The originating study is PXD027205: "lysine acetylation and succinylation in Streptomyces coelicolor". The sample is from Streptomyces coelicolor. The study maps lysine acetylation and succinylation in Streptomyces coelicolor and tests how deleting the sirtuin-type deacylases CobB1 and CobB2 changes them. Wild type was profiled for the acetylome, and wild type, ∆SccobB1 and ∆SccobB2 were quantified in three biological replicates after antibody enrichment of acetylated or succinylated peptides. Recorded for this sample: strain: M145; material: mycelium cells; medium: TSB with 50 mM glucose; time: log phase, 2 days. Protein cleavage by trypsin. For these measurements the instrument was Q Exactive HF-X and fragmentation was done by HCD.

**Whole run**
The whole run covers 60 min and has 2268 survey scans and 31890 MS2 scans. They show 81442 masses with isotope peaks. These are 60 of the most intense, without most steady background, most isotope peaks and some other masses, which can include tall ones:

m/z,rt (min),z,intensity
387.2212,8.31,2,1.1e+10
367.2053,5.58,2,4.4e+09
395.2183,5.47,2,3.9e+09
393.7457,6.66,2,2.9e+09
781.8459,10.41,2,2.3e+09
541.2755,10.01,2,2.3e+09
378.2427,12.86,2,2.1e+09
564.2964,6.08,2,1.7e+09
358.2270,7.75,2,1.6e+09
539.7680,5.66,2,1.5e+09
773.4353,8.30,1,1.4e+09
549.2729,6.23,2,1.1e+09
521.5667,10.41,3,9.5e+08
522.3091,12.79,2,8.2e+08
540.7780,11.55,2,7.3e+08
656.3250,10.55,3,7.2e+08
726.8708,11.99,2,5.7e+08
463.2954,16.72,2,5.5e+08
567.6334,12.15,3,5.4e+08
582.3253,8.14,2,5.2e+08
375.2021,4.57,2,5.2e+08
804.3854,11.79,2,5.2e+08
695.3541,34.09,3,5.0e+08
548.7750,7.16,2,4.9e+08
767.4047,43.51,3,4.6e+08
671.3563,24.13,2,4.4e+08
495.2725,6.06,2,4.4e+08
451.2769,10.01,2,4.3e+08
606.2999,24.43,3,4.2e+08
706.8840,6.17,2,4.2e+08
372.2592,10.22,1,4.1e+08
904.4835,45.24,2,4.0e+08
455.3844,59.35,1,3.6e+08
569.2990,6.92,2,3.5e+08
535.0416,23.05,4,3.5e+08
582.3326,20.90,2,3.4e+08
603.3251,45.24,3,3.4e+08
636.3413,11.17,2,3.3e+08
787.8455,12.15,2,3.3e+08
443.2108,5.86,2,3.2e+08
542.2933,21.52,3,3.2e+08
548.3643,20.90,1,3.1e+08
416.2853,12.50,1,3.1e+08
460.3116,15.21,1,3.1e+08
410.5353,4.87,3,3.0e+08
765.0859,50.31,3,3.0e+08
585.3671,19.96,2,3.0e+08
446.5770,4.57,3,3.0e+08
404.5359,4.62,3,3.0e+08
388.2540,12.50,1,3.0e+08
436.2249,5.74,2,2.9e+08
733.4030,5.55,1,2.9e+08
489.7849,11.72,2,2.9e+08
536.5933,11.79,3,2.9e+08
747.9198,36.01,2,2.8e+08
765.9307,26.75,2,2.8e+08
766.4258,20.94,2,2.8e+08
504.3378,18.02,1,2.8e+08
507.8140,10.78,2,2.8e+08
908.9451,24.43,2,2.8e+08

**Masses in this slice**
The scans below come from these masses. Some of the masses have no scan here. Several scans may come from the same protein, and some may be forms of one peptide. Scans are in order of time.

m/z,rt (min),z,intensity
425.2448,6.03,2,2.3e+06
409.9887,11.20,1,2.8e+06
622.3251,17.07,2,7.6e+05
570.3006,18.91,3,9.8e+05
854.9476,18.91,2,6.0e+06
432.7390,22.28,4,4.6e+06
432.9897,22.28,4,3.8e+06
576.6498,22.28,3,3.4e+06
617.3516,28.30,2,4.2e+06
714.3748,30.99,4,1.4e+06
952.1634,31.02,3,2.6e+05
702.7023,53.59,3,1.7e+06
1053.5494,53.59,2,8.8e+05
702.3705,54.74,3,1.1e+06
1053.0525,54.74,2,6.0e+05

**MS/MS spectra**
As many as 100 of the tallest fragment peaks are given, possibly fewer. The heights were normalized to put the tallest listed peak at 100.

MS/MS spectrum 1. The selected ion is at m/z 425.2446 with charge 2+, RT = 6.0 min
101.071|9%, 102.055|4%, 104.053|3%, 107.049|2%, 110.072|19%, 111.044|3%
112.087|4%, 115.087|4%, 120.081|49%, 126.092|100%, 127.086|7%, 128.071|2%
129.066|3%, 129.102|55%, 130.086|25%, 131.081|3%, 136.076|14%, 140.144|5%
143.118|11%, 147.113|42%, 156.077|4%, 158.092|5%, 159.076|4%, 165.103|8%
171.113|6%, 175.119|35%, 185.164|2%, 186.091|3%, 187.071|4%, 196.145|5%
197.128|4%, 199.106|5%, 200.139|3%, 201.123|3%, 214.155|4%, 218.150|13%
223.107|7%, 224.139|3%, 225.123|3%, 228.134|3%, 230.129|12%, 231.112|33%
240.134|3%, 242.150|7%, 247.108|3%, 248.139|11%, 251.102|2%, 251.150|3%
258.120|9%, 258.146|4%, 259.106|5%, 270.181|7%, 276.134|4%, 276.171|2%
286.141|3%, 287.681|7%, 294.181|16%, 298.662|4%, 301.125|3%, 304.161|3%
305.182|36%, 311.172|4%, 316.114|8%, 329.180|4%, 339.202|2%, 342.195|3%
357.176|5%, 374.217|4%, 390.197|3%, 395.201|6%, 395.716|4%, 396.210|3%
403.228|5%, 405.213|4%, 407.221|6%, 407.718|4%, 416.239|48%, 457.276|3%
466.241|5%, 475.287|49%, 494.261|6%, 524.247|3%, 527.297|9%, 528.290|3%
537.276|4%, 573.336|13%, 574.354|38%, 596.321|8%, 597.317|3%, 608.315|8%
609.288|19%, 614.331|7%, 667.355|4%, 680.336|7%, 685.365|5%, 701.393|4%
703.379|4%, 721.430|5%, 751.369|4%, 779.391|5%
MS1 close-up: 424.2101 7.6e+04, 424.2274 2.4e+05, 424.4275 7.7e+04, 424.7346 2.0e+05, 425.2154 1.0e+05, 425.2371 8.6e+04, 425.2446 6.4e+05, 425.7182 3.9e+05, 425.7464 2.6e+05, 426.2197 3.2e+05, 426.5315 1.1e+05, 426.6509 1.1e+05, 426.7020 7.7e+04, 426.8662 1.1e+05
Shortlist:
#1 QFVK(+42.01)SAK (prob. 99%)
Protein: Cob(I)alamin adenosyltransferase (cobO, Q9RJ17)
Fragment ions: a1 101.071 | immonium F 120.081 | immonium K(ac)-NH3 126.092 | y1-H2O 129.102 | y1-NH3 130.086 | immonium K(ac) 143.118 | y1 147.113 | y2-H2O 200.139 | y2-NH3 201.123 | y2 218.150 | a2 248.139 | b2-NH3 259.106 | b2 276.134 | y5^2 287.681 | y3 305.182 | int K(+42.01)SA-H2O 311.172 | int K(+42.01)SA 329.180 | precursor-H2O^2 416.239 | y4-H2O 457.276 | y4 475.287 | b4-H2O 527.297 | y5 574.354 | b5-H2O 614.331 | b6-H2O 685.365 | b6 703.379 | y6 721.430

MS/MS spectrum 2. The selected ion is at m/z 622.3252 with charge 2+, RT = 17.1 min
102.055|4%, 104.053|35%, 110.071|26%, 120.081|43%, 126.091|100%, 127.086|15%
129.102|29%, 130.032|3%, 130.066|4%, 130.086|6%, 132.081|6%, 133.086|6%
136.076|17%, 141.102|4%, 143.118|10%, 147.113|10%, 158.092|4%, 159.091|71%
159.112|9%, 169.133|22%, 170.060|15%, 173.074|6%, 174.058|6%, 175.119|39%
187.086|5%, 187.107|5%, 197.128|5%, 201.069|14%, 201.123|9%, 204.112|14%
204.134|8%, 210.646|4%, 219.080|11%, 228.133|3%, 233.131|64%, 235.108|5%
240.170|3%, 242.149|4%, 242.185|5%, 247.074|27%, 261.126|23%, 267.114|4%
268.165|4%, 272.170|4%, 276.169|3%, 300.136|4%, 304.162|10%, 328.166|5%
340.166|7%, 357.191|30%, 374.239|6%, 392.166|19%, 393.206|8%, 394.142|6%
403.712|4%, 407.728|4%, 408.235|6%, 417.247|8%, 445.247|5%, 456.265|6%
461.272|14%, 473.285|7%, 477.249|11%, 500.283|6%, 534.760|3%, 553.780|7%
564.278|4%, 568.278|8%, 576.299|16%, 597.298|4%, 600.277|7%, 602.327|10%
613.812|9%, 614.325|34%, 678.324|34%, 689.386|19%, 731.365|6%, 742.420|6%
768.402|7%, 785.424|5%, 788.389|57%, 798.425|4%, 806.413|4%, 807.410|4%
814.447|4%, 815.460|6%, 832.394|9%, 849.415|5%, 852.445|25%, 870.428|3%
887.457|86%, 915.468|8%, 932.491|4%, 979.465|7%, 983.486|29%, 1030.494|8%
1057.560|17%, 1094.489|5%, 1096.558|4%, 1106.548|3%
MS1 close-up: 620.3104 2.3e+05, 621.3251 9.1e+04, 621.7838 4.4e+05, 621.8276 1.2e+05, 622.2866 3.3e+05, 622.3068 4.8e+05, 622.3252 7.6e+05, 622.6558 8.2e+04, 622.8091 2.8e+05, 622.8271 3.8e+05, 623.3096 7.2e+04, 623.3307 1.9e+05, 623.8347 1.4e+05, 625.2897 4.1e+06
Shortlist:
#1 WK(+42.01)VGEENALR (prob. 99%)
Protein: Cob(I)alamin adenosyltransferase (cobO, Q9RJ17)
Fragment ions: immonium E 102.055 | immonium K(ac)-NH3 126.091 | immonium K(ac) 143.118 | y1-NH3 158.092 | immonium W 159.091 | y1 175.119 | b2-NH3 340.166 | b2 357.191 | b3 456.265 | y4 473.285 | y5 602.327 | precursor-NH3^2 613.812 | y6 731.365 | y7 788.389 | y8-NH3 870.428 | y8 887.457 | y9 1057.560

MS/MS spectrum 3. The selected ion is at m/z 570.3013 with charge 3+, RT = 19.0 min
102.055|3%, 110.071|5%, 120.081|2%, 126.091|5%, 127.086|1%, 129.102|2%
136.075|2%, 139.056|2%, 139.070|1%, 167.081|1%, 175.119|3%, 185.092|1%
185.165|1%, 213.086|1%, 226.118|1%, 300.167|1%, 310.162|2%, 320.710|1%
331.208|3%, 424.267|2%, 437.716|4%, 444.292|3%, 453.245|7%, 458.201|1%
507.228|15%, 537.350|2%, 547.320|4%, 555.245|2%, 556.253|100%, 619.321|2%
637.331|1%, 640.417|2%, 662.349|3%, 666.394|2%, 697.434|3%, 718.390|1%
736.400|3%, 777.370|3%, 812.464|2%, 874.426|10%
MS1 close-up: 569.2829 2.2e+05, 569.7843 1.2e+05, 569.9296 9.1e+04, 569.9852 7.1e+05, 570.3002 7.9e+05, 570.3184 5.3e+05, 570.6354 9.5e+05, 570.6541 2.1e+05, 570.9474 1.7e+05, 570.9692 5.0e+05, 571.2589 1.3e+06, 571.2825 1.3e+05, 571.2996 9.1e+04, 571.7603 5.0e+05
Shortlist:
#1 PQGK(+42.01)PSVVPDDGLTTR (prob. 99%)
Protein: Cob(I)alamin adenosyltransferase (cobO, Q9RJ17)
Fragment ions: immonium K(ac)-NH3 126.091 | y1 175.119 | b2 226.118 | b6-H2O^2 310.162 | y8^2 437.716 | b4 453.245 | y5 547.320 | b6-H2O 619.321 | b6 637.331 | y6 662.349 | b7-H2O 718.390 | b7 736.400 | y7 777.370 | y8 874.426

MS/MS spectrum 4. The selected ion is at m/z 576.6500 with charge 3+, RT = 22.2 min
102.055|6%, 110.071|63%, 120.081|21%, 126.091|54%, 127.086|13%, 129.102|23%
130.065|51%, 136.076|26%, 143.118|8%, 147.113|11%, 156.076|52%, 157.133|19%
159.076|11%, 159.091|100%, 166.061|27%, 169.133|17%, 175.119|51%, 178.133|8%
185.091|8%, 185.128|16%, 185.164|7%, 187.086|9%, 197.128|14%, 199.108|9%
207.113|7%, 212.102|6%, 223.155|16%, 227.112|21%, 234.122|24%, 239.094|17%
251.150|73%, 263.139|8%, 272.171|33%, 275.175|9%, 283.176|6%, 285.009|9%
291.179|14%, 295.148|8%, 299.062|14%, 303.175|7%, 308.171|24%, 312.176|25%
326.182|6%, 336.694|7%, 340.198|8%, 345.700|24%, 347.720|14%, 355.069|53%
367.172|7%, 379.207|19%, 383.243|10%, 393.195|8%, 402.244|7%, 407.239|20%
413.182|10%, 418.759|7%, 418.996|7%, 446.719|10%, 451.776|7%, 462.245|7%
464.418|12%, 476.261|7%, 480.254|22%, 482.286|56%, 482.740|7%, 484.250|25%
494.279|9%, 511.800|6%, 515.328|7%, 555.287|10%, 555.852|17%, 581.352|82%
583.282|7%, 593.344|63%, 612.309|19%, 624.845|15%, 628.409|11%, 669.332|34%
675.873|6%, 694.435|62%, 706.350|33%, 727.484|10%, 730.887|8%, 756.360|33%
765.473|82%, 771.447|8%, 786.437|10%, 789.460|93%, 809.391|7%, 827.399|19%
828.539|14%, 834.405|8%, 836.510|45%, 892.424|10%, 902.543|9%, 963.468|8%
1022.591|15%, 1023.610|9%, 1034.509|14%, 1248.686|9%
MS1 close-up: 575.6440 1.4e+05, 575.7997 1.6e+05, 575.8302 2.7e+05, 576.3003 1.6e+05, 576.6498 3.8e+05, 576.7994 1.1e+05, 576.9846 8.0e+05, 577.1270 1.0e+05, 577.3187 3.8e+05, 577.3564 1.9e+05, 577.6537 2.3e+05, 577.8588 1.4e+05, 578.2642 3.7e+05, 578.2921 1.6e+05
Shortlist:
#1 LHQTPEWAALVK(+42.01)HR (prob. 99%)
Protein: Glucose-6-phosphate isomerase 2 (pgi2, Q9Z523)
Fragment ions: immonium E 102.055 | immonium H 110.071 | immonium K(ac)-NH3 126.091 | immonium K(ac) 143.118 | int AL-CO 157.133 | immonium W 159.091 | y1 175.119 | int AL 185.128 | int TP 199.108 | a2 223.155 | b2 251.150 | y4^2 291.179 | y2-NH3 295.148 | int K(+42.01)H 308.171 | y2 312.176 | y5^2 347.720 | int HQT 367.172 | b3 379.207 | y6^2 383.243 | int VK(+42.01)H 407.239 | int PEW 413.182 | y7^2 418.759 | b7^2 446.719 | b4-H2O 462.245 | b4 480.254 | y3 482.286 | y8^2 511.800 | y4 581.352 | y10^2 624.845 | y5 694.435 | b6 706.350 | y12-NH3^2 730.887 | y6 765.473 | y7 836.510 | b7 892.424 | b8 963.468 | y8 1022.591 | b9 1034.509 | y10 1248.686

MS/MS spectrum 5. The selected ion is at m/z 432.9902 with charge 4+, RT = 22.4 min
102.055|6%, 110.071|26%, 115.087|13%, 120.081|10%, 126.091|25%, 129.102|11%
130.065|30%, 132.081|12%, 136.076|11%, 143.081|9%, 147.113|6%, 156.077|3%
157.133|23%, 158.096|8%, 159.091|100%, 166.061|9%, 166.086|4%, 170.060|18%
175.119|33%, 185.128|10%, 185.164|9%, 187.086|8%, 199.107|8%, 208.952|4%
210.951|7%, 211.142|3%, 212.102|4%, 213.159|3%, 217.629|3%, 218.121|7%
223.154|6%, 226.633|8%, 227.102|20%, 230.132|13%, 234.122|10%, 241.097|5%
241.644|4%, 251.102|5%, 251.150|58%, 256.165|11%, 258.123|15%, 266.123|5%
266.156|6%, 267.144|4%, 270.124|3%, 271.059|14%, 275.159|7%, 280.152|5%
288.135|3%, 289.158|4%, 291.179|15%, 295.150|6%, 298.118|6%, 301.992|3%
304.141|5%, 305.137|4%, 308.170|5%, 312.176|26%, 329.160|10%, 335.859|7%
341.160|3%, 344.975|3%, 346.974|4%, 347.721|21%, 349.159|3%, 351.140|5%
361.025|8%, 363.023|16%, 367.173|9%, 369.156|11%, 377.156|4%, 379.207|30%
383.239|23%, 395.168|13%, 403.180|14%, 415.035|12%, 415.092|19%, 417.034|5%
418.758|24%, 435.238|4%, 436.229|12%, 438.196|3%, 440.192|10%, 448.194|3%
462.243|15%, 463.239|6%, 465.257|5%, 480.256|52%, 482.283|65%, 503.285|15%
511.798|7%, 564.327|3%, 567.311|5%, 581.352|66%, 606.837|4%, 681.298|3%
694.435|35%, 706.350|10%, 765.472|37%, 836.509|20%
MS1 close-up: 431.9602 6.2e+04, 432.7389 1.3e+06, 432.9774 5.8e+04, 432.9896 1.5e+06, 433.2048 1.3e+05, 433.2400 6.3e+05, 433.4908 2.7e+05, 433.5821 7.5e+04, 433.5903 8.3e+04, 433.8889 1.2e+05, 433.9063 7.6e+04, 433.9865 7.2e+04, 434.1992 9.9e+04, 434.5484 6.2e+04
Shortlist:
#1 LHQTPEWAALVK(+42.01)HR selected as M+1 (prob. 99%)
Protein: Glucose-6-phosphate isomerase 2 (pgi2, Q9Z523)
Fragment ions: immonium E 102.055 | immonium H 110.071 | int AA-CO 115.087 | immonium K(ac)-NH3 126.091 | int AA 143.081 | int AL-CO 157.133 | immonium W 159.091 | y1 175.119 | int AL 185.128 | int LV-CO 185.164 | int TP 199.107 | int LV 213.159 | a2 223.154 | int PE 227.102 | y3^2 241.644 | b2 251.150 | int AAL 256.165 | int WA 258.123 | int HQ 266.123 | b5-H2O^2 280.152 | b5^2 289.158 | y4^2 291.179 | y2-NH3 295.150 | int K(+42.01)H 308.170 | y2 312.176 | int WAA 329.160 | y5^2 347.721 | int HQT-H2O 349.159 | int HQT 367.173 | b3 379.207 | y6^2 383.239 | y7^2 418.758 | b4-H2O 462.243 | y3-NH3 465.257 | b4 480.256 | y3 482.283 | y8-NH3^2 503.285 | y8^2 511.798 | y4-NH3 564.327 | y9-H2O^2 567.311 | y4 581.352 | y5 694.435 | b6 706.350 | y6 765.472 | y7 836.509

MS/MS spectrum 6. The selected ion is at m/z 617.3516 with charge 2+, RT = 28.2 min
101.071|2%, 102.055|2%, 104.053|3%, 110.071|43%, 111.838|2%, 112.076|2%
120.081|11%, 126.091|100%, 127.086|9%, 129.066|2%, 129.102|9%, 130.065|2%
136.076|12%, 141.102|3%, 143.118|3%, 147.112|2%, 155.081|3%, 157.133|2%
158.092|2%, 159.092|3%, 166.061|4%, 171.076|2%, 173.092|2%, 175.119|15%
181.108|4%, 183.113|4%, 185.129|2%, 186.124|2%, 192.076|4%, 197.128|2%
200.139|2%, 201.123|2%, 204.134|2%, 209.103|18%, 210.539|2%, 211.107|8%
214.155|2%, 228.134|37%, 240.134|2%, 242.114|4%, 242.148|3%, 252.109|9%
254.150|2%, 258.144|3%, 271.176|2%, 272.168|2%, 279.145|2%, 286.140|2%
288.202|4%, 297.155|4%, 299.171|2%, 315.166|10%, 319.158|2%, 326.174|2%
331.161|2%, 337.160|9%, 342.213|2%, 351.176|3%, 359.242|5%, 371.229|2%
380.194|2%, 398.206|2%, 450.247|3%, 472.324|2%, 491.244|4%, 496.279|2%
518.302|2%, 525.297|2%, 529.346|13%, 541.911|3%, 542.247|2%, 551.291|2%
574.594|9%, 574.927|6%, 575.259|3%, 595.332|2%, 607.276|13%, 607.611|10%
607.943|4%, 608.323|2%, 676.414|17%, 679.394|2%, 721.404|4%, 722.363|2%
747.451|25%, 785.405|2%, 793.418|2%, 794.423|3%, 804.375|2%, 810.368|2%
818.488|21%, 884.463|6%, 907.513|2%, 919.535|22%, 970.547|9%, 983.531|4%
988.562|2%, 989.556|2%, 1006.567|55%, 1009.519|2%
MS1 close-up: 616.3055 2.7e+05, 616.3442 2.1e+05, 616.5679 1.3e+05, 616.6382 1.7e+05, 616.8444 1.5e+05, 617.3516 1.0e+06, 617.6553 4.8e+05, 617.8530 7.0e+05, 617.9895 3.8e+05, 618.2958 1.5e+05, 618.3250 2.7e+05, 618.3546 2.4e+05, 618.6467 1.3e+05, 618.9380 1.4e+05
Shortlist:
#1 GK(+42.01)STAAFGLALR (prob. 99%)
Protein: Cob(I)alamin adenosyltransferase (cobO, Q9RJ17)
Fragment ions: immonium F 120.081 | immonium K(ac)-NH3 126.091 | immonium K(ac) 143.118 | y1-NH3 158.092 | y1 175.119 | a2 200.139 | b2-NH3 211.107 | b2 228.134 | int GLA 242.148 | y2-NH3 271.176 | y2 288.202 | b3-H2O 297.155 | b3 315.166 | int STAA 331.161 | y3-NH3 342.213 | y3 359.242 | b4-H2O 398.206 | y4 472.324 | y5 529.346 | y6 676.414 | y7 747.451 | y8 818.488 | y9 919.535 | y10-H2O 988.562 | y10-H2O M+1 989.556 | y10 1006.567

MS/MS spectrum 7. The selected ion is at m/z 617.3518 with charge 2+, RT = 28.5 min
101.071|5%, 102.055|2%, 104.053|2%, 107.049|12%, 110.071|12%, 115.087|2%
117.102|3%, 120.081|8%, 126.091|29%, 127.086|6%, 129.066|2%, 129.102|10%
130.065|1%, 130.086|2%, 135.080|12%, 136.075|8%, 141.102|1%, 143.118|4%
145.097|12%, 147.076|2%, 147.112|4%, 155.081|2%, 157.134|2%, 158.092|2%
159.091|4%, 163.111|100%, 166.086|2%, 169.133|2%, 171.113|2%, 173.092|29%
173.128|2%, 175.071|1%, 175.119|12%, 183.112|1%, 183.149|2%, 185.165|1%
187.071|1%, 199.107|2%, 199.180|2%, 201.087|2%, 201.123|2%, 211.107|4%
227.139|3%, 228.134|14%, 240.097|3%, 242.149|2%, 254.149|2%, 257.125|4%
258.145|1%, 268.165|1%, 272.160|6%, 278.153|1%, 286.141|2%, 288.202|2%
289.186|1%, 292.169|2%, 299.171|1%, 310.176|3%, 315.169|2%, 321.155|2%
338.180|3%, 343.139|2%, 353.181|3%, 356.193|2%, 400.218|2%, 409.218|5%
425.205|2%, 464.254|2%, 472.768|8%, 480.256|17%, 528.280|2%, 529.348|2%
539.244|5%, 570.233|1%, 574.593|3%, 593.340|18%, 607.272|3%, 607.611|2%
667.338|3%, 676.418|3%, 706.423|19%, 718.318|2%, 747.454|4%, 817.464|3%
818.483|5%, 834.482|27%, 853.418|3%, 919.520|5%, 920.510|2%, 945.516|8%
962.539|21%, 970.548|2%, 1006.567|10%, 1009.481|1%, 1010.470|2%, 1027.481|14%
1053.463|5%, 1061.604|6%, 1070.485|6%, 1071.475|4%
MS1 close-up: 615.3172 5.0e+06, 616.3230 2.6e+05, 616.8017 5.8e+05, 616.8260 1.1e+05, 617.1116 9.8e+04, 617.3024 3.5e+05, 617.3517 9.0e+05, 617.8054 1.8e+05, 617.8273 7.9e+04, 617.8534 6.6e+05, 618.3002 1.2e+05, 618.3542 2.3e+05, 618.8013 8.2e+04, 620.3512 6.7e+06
Same precursor as scan 6 and at about the same time. The peaks in common include scan 6's y1, y2, y5, y6, y7, y8, y9 and y10.
Shortlist:
#1 GK(+42.01)STAAFGLALR (prob. 90%)
Protein: Cob(I)alamin adenosyltransferase (cobO, Q9RJ17)
Fragment ions: immonium F 120.081 | immonium K(ac)-NH3 126.091 | immonium K(ac) 143.118 | y1-NH3 158.092 | y1 175.119 | b2-NH3 211.107 | b2 228.134 | y2 288.202 | b3 315.169 | b7^2 353.181 | y5 529.348 | y6 676.418 | y7 747.454 | y8 818.483 | y9 919.520 | y10 1006.567

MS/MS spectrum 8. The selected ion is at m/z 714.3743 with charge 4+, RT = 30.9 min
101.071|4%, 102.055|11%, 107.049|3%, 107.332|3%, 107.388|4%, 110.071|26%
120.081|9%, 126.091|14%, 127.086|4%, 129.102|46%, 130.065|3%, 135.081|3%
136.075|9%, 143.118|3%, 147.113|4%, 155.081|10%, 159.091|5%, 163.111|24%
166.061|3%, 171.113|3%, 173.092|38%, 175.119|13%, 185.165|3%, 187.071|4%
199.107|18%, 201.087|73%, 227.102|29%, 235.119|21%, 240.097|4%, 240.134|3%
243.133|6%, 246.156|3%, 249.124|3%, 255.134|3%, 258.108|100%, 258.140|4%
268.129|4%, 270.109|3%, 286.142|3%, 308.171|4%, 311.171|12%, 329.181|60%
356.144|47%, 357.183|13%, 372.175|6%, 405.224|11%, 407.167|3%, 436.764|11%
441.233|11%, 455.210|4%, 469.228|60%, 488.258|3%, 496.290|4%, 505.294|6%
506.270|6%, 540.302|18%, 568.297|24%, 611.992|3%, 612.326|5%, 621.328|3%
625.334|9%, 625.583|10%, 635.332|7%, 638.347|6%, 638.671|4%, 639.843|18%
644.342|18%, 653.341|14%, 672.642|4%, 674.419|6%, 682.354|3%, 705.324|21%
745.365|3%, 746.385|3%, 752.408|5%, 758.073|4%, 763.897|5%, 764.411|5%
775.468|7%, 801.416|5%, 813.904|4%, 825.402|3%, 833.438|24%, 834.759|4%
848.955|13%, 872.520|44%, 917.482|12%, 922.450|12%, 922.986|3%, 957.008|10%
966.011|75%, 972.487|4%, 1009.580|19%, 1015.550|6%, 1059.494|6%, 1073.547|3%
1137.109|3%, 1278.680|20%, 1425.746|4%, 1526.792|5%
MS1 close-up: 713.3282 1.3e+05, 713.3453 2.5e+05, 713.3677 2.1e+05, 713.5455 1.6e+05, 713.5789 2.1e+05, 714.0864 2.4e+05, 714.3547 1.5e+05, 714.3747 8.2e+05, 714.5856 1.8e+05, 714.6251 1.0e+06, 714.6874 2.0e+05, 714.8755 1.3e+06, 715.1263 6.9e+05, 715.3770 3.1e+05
Shortlist:
#1 AEGVPEELVPHK(+42.01)TFPGDHPTTTILAR (prob. 99%)
Protein: Glucose-6-phosphate isomerase 2 (pgi2, Q9Z523)
Fragment ions: immonium E 102.055 | immonium H 110.071 | immonium F 120.081 | immonium K(ac)-NH3 126.091 | int PG-CO 127.086 | immonium K(ac) 143.118 | int PG 155.081 | int PT-CO 171.113 | a2 173.092 | y1 175.119 | int EG 187.071 | int PT 199.107 | b2 201.087 | int PE 227.102 | int PH 235.119 | b3-H2O 240.097 | int EL 243.133 | y2 246.156 | int TF 249.124 | b3 258.108 | int EGV-H2O 268.129 | int PGD 270.109 | int EGV 286.142 | int HK(+42.01) 308.171 | int PEE 356.144 | int EEL 372.175 | int PHK(+42.01) 405.224 | int PGDH 407.167 | y8^2 436.764 | int VPEE 455.210 | int PEEL 469.228 | y9-H2O^2 496.290 | y9^2 505.294 | int PHK(+42.01)T 506.270 | int PEELV 568.297 | y16^3 611.992 | y16^3 M+1 612.326 | y12^2 639.843 | y17^3 644.342 | int PHK(+42.01)TF 653.341 | y6 674.419 | y20^3 758.073 | y14^2 763.897 | y7 775.468 | b8 825.402 | y22^3 833.438 | y15^2 848.955 | y8 872.520 | y16^2 917.482 | y17-H2O^2 957.008 | y17^2 966.011 | y9 1009.580 | y18^2 1015.550 | y12 1278.680 | y13 1425.746 | y14 1526.792

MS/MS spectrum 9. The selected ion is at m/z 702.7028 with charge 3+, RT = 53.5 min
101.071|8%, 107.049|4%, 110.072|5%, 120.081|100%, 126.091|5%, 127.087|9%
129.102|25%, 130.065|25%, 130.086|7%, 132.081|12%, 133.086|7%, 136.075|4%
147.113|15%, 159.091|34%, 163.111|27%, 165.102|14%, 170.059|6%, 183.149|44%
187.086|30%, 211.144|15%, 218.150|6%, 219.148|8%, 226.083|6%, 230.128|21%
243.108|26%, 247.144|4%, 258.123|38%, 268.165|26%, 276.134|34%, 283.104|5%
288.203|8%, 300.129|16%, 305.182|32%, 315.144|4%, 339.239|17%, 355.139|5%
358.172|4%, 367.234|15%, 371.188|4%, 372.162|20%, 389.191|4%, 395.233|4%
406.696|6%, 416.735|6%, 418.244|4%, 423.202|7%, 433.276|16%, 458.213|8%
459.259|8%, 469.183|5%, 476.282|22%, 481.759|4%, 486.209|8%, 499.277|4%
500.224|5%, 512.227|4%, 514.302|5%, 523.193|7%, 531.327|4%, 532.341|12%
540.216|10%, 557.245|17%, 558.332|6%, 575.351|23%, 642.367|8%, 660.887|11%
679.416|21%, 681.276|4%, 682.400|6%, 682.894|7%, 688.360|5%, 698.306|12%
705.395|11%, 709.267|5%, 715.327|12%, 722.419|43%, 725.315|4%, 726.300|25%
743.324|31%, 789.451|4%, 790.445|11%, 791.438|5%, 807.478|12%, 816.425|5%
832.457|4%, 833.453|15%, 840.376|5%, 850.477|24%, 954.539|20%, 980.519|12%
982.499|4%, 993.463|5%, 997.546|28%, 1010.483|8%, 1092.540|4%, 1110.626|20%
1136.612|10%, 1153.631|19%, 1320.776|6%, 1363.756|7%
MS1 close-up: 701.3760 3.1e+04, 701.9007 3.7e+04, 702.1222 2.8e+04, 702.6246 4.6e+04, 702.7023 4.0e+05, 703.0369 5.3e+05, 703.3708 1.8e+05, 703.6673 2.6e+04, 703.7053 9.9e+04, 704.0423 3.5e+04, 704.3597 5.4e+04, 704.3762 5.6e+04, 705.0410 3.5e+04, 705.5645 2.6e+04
Compared with scan 1, the neutral mass is about 1256.61 Da heavier. The peaks in common include scan 1's y1, y2 and y3.
Shortlist:
#1 AWNQGWPIGVFQFVK(+43.01)SAK (prob. 90%)
Protein: Cob(I)alamin adenosyltransferase (cobO, Q9RJ17)
Fragment ions: immonium Q 101.071 | immonium F 120.081 | y1-H2O 129.102 | y1-NH3 130.086 | y1 147.113 | immonium W 159.091 | int PI-CO 183.149 | int PI 211.144 | y2 218.150 | int VF-CO 219.148 | a2 230.128 | int NQ 243.108 | int VF 247.144 | b2 258.123 | int PIG 268.165 | int FQ 276.134 | int NQG 300.129 | y3 305.182 | b3-NH3 355.139 | int PIGV 367.234 | b3 372.162 | y7-H2O^2 416.735 | int FVK(+43.01) 418.244 | int FQF 423.202 | y4-NH3 459.259 | y4 476.282 | int WNQG 486.209 | y8^2 499.277 | b4 500.224 | int PIGVF 514.302 | b5-NH3 540.216 | b5 557.245 | y5 575.351 | y6-NH3 705.395 | a6 715.327 | y6 722.419 | b6-H2O 725.315 | b6-NH3 726.300 | b6 743.324 | y7-NH3 833.453 | b7 840.376 | y7 850.477 | y8-NH3 980.519 | b9-NH3 993.463 | y8 997.546 | b9 1010.483 | y10-NH3 1136.612 | y10 1153.631

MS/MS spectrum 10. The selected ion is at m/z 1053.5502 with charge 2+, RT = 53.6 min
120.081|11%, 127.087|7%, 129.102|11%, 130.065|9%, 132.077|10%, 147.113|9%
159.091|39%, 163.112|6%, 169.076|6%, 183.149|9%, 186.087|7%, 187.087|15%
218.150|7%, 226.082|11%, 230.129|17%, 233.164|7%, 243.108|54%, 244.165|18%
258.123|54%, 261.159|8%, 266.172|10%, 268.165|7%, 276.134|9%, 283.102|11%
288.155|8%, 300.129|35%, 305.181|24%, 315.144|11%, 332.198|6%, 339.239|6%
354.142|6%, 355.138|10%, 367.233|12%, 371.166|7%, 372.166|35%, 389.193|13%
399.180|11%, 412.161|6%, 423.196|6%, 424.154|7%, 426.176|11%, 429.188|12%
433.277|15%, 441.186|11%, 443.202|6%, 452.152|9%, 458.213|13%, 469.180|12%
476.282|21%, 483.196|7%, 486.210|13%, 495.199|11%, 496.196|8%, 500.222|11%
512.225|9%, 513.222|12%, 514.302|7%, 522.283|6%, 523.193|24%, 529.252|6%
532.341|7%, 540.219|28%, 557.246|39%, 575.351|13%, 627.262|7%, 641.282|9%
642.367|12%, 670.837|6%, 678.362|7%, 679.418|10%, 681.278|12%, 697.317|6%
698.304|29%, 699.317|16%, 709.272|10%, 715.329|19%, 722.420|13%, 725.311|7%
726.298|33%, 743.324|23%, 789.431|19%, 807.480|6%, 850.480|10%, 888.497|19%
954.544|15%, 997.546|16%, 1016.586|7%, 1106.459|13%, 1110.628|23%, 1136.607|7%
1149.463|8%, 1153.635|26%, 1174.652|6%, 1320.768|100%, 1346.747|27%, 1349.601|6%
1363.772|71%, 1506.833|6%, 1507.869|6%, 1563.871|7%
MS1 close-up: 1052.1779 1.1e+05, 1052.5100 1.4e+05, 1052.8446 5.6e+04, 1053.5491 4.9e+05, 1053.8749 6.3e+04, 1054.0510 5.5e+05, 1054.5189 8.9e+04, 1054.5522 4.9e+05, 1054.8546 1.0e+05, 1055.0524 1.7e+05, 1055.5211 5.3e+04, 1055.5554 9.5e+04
The same neutral mass as scan 9, at another charge and at about the same time. Shared peaks include that scan's y2, y3, y4, y5, y6, y7, y8 and y10.
Shortlist:
#1 AWNQGWPIGVFQFVK(+43.01)SAK (prob. 90%)
Protein: Cob(I)alamin adenosyltransferase (cobO, Q9RJ17)
Fragment ions: immonium F 120.081 | y1-H2O 129.102 | y1 147.113 | immonium W 159.091 | y2 218.150 | a2 230.129 | b2 258.123 | int PIG 268.165 | y3-NH3 288.155 | int NQG 300.129 | y3 305.181 | b3-NH3 355.138 | int PIGV 367.233 | b3 372.166 | int WNQ 429.188 | y4 476.282 | b4-NH3 483.196 | int WNQG 486.210 | b4 500.222 | int PIGVF 514.302 | a5 529.252 | b5-NH3 540.219 | b5 557.246 | y5 575.351 | a6 715.329 | y6 722.420 | b6-H2O 725.311 | b6-NH3 726.298 | b6 743.324 | y7 850.480 | y8 997.546 | y10-NH3 1136.607 | y10 1153.635 | y12-NH3 1346.747 | y12 1363.772

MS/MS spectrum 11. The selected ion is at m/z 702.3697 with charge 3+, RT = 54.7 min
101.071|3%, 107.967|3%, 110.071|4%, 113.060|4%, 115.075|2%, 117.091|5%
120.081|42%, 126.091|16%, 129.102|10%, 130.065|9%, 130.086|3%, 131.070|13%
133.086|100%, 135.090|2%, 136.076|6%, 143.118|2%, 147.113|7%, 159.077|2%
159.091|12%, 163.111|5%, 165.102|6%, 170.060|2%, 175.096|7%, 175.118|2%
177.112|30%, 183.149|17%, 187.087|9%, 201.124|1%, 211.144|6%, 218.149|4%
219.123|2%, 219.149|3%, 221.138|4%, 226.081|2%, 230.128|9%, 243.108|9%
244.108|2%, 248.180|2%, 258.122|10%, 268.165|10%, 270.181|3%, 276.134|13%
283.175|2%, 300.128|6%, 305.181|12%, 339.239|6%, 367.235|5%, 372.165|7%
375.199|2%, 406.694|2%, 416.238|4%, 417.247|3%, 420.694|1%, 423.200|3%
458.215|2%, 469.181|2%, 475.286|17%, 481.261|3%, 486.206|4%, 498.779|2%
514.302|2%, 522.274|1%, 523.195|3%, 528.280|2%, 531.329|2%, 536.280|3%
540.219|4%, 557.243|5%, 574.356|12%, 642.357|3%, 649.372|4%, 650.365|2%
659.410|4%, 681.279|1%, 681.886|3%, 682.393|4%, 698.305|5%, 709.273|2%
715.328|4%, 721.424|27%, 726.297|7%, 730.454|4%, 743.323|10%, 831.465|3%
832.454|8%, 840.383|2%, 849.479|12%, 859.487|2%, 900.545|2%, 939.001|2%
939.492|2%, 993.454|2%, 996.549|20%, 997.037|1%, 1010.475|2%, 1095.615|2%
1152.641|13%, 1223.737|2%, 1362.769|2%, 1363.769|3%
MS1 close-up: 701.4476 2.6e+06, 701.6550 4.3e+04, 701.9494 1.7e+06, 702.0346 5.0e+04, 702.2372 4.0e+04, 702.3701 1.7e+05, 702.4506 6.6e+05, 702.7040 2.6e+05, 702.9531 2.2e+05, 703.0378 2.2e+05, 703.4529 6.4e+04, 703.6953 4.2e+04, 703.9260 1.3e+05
Relative to scan 1, this peptide measures about 1255.61 Da heavier. Recurring here: scan 1's y1, y2, y3, y4, y5 and y6.
Shortlist:
#1 AWNQGWPIGVFQFVK(+42.01)SAK (prob. 98%)
Protein: Cob(I)alamin adenosyltransferase (cobO, Q9RJ17)
Fragment ions: immonium Q 101.071 | immonium F 120.081 | immonium K(ac)-NH3 126.091 | y1-H2O 129.102 | y1-NH3 130.086 | immonium K(ac) 143.118 | y1 147.113 | immonium W 159.091 | y2-NH3 201.124 | y2 218.149 | a2 230.128 | b2 258.122 | int PIG 268.165 | int IGV 270.181 | int NQG 300.128 | y3 305.181 | int PIGV 367.235 | b3 372.165 | int VFQ 375.199 | y7-H2O^2 416.238 | int FVK(+42.01) 417.247 | int FQF 423.200 | y4 475.286 | int WNQG 486.206 | y8^2 498.779 | int PIGVF 514.302 | b5-NH3 540.219 | b5 557.243 | y5 574.356 | int PIGVFQ 642.357 | y12^2 681.886 | y12^2 M+1 682.393 | a6 715.328 | y6 721.424 | b6-NH3 726.297 | b6 743.323 | y7-H2O 831.465 | y7-NH3 832.454 | b7 840.383 | y7 849.479 | b9-NH3 993.454 | y8 996.549 | b9 1010.475 | y9 1095.615 | y10 1152.641 | y12 1362.769 | y12 M+1 1363.769

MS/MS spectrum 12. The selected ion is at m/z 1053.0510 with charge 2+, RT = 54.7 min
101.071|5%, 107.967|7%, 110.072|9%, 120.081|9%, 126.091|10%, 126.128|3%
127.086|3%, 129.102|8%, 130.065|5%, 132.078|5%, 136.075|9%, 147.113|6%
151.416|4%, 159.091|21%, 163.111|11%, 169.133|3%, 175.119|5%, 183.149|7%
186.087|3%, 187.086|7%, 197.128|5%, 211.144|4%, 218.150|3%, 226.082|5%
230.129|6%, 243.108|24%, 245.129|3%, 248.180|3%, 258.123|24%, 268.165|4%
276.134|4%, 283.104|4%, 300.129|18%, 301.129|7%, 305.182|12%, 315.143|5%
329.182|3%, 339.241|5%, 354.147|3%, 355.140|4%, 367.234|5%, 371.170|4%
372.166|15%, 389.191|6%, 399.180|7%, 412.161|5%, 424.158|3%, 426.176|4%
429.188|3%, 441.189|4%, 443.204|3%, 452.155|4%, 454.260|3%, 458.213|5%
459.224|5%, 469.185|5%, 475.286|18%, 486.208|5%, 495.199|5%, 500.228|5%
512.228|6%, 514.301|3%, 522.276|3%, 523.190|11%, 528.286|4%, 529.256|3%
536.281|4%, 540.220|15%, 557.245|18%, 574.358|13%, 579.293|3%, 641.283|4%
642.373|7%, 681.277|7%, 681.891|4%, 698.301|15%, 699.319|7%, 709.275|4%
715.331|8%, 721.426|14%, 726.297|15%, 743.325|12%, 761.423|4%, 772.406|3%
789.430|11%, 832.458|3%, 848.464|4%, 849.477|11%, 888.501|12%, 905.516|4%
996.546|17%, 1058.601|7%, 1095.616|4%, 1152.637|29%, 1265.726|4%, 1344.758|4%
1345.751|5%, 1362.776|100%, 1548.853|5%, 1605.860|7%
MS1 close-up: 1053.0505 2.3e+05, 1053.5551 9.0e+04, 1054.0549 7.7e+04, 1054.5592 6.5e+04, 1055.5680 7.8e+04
Same neutral mass as scan 11, in a different charge state and at about the same time. Recurring here: scan 11's y5, y6, y7, y8, y9, y10, y12 and y12^2.
Shortlist:
#1 AWNQGWPIGVFQFVK(+42.01)SAK (prob. 99%)
Protein: Cob(I)alamin adenosyltransferase (cobO, Q9RJ17)
Fragment ions: immonium Q 101.071 | immonium F 120.081 | immonium K(ac)-NH3 126.091 | y1-H2O 129.102 | y1 147.113 | immonium W 159.091 | int PI-CO 183.149 | int QG 186.087 | int PI 211.144 | y2 218.150 | a2 230.129 | int NQ 243.108 | b2 258.123 | int PIG 268.165 | int FQ 276.134 | int NQG 300.129 | int WN 301.129 | y3 305.182 | int K(+42.01)SA 329.182 | b3-NH3 355.140 | int PIGV 367.234 | b3 372.166 | int WNQ 429.188 | y4 475.286 | int WNQG 486.208 | b4 500.228 | int PIGVF 514.301 | b5-NH3 540.220 | b5 557.245 | y5 574.358 | y12^2 681.891 | a6 715.331 | y6 721.426 | b6-NH3 726.297 | b6 743.325 | y7-NH3 832.458 | y7 849.477 | y8 996.546 | y9 1095.616 | y10 1152.637 | y11 1265.726 | y12-H2O 1344.758 | y12-NH3 1345.751 | y12 1362.776 | y13 1548.853

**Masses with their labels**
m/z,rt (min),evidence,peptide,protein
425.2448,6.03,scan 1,QFVK(+42.01)SAK,cobO
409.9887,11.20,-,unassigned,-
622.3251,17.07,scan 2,WK(+42.01)VGEENALR,cobO
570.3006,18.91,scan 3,PQGK(+42.01)PSVVPDDGLTTR,cobO
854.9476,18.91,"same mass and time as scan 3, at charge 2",PQGK(+42.01)PSVVPDDGLTTR,cobO
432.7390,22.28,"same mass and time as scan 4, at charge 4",LHQTPEWAALVK(+42.01)HR,pgi2
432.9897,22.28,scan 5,LHQTPEWAALVK(+42.01)HR selected as M+1,pgi2
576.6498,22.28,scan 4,LHQTPEWAALVK(+42.01)HR,pgi2
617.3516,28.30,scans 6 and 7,GK(+42.01)STAAFGLALR,cobO
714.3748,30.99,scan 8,AEGVPEELVPHK(+42.01)TFPGDHPTTTILAR,pgi2
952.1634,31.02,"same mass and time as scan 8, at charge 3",AEGVPEELVPHK(+42.01)TFPGDHPTTTILAR,pgi2
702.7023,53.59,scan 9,AWNQGWPIGVFQFVK(+43.01)SAK,cobO
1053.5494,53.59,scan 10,AWNQGWPIGVFQFVK(+43.01)SAK,cobO
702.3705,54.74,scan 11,AWNQGWPIGVFQFVK(+42.01)SAK,cobO
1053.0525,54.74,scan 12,AWNQGWPIGVFQFVK(+42.01)SAK,cobO

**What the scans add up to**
- Scans 1, 2, 3, 6, 7, 9, 10, 11 and 12: 5 peptides of Cob(I)alamin adenosyltransferase (cobO, Q9RJ17). These scans cover residues 2-17 and 34-73 of its 199 residues.
- Scans 4, 5 and 8: 2 peptides of Glucose-6-phosphate isomerase 2 (pgi2, Q9Z523). These scans cover residues 9-22 and 450-475 of its 551 residues.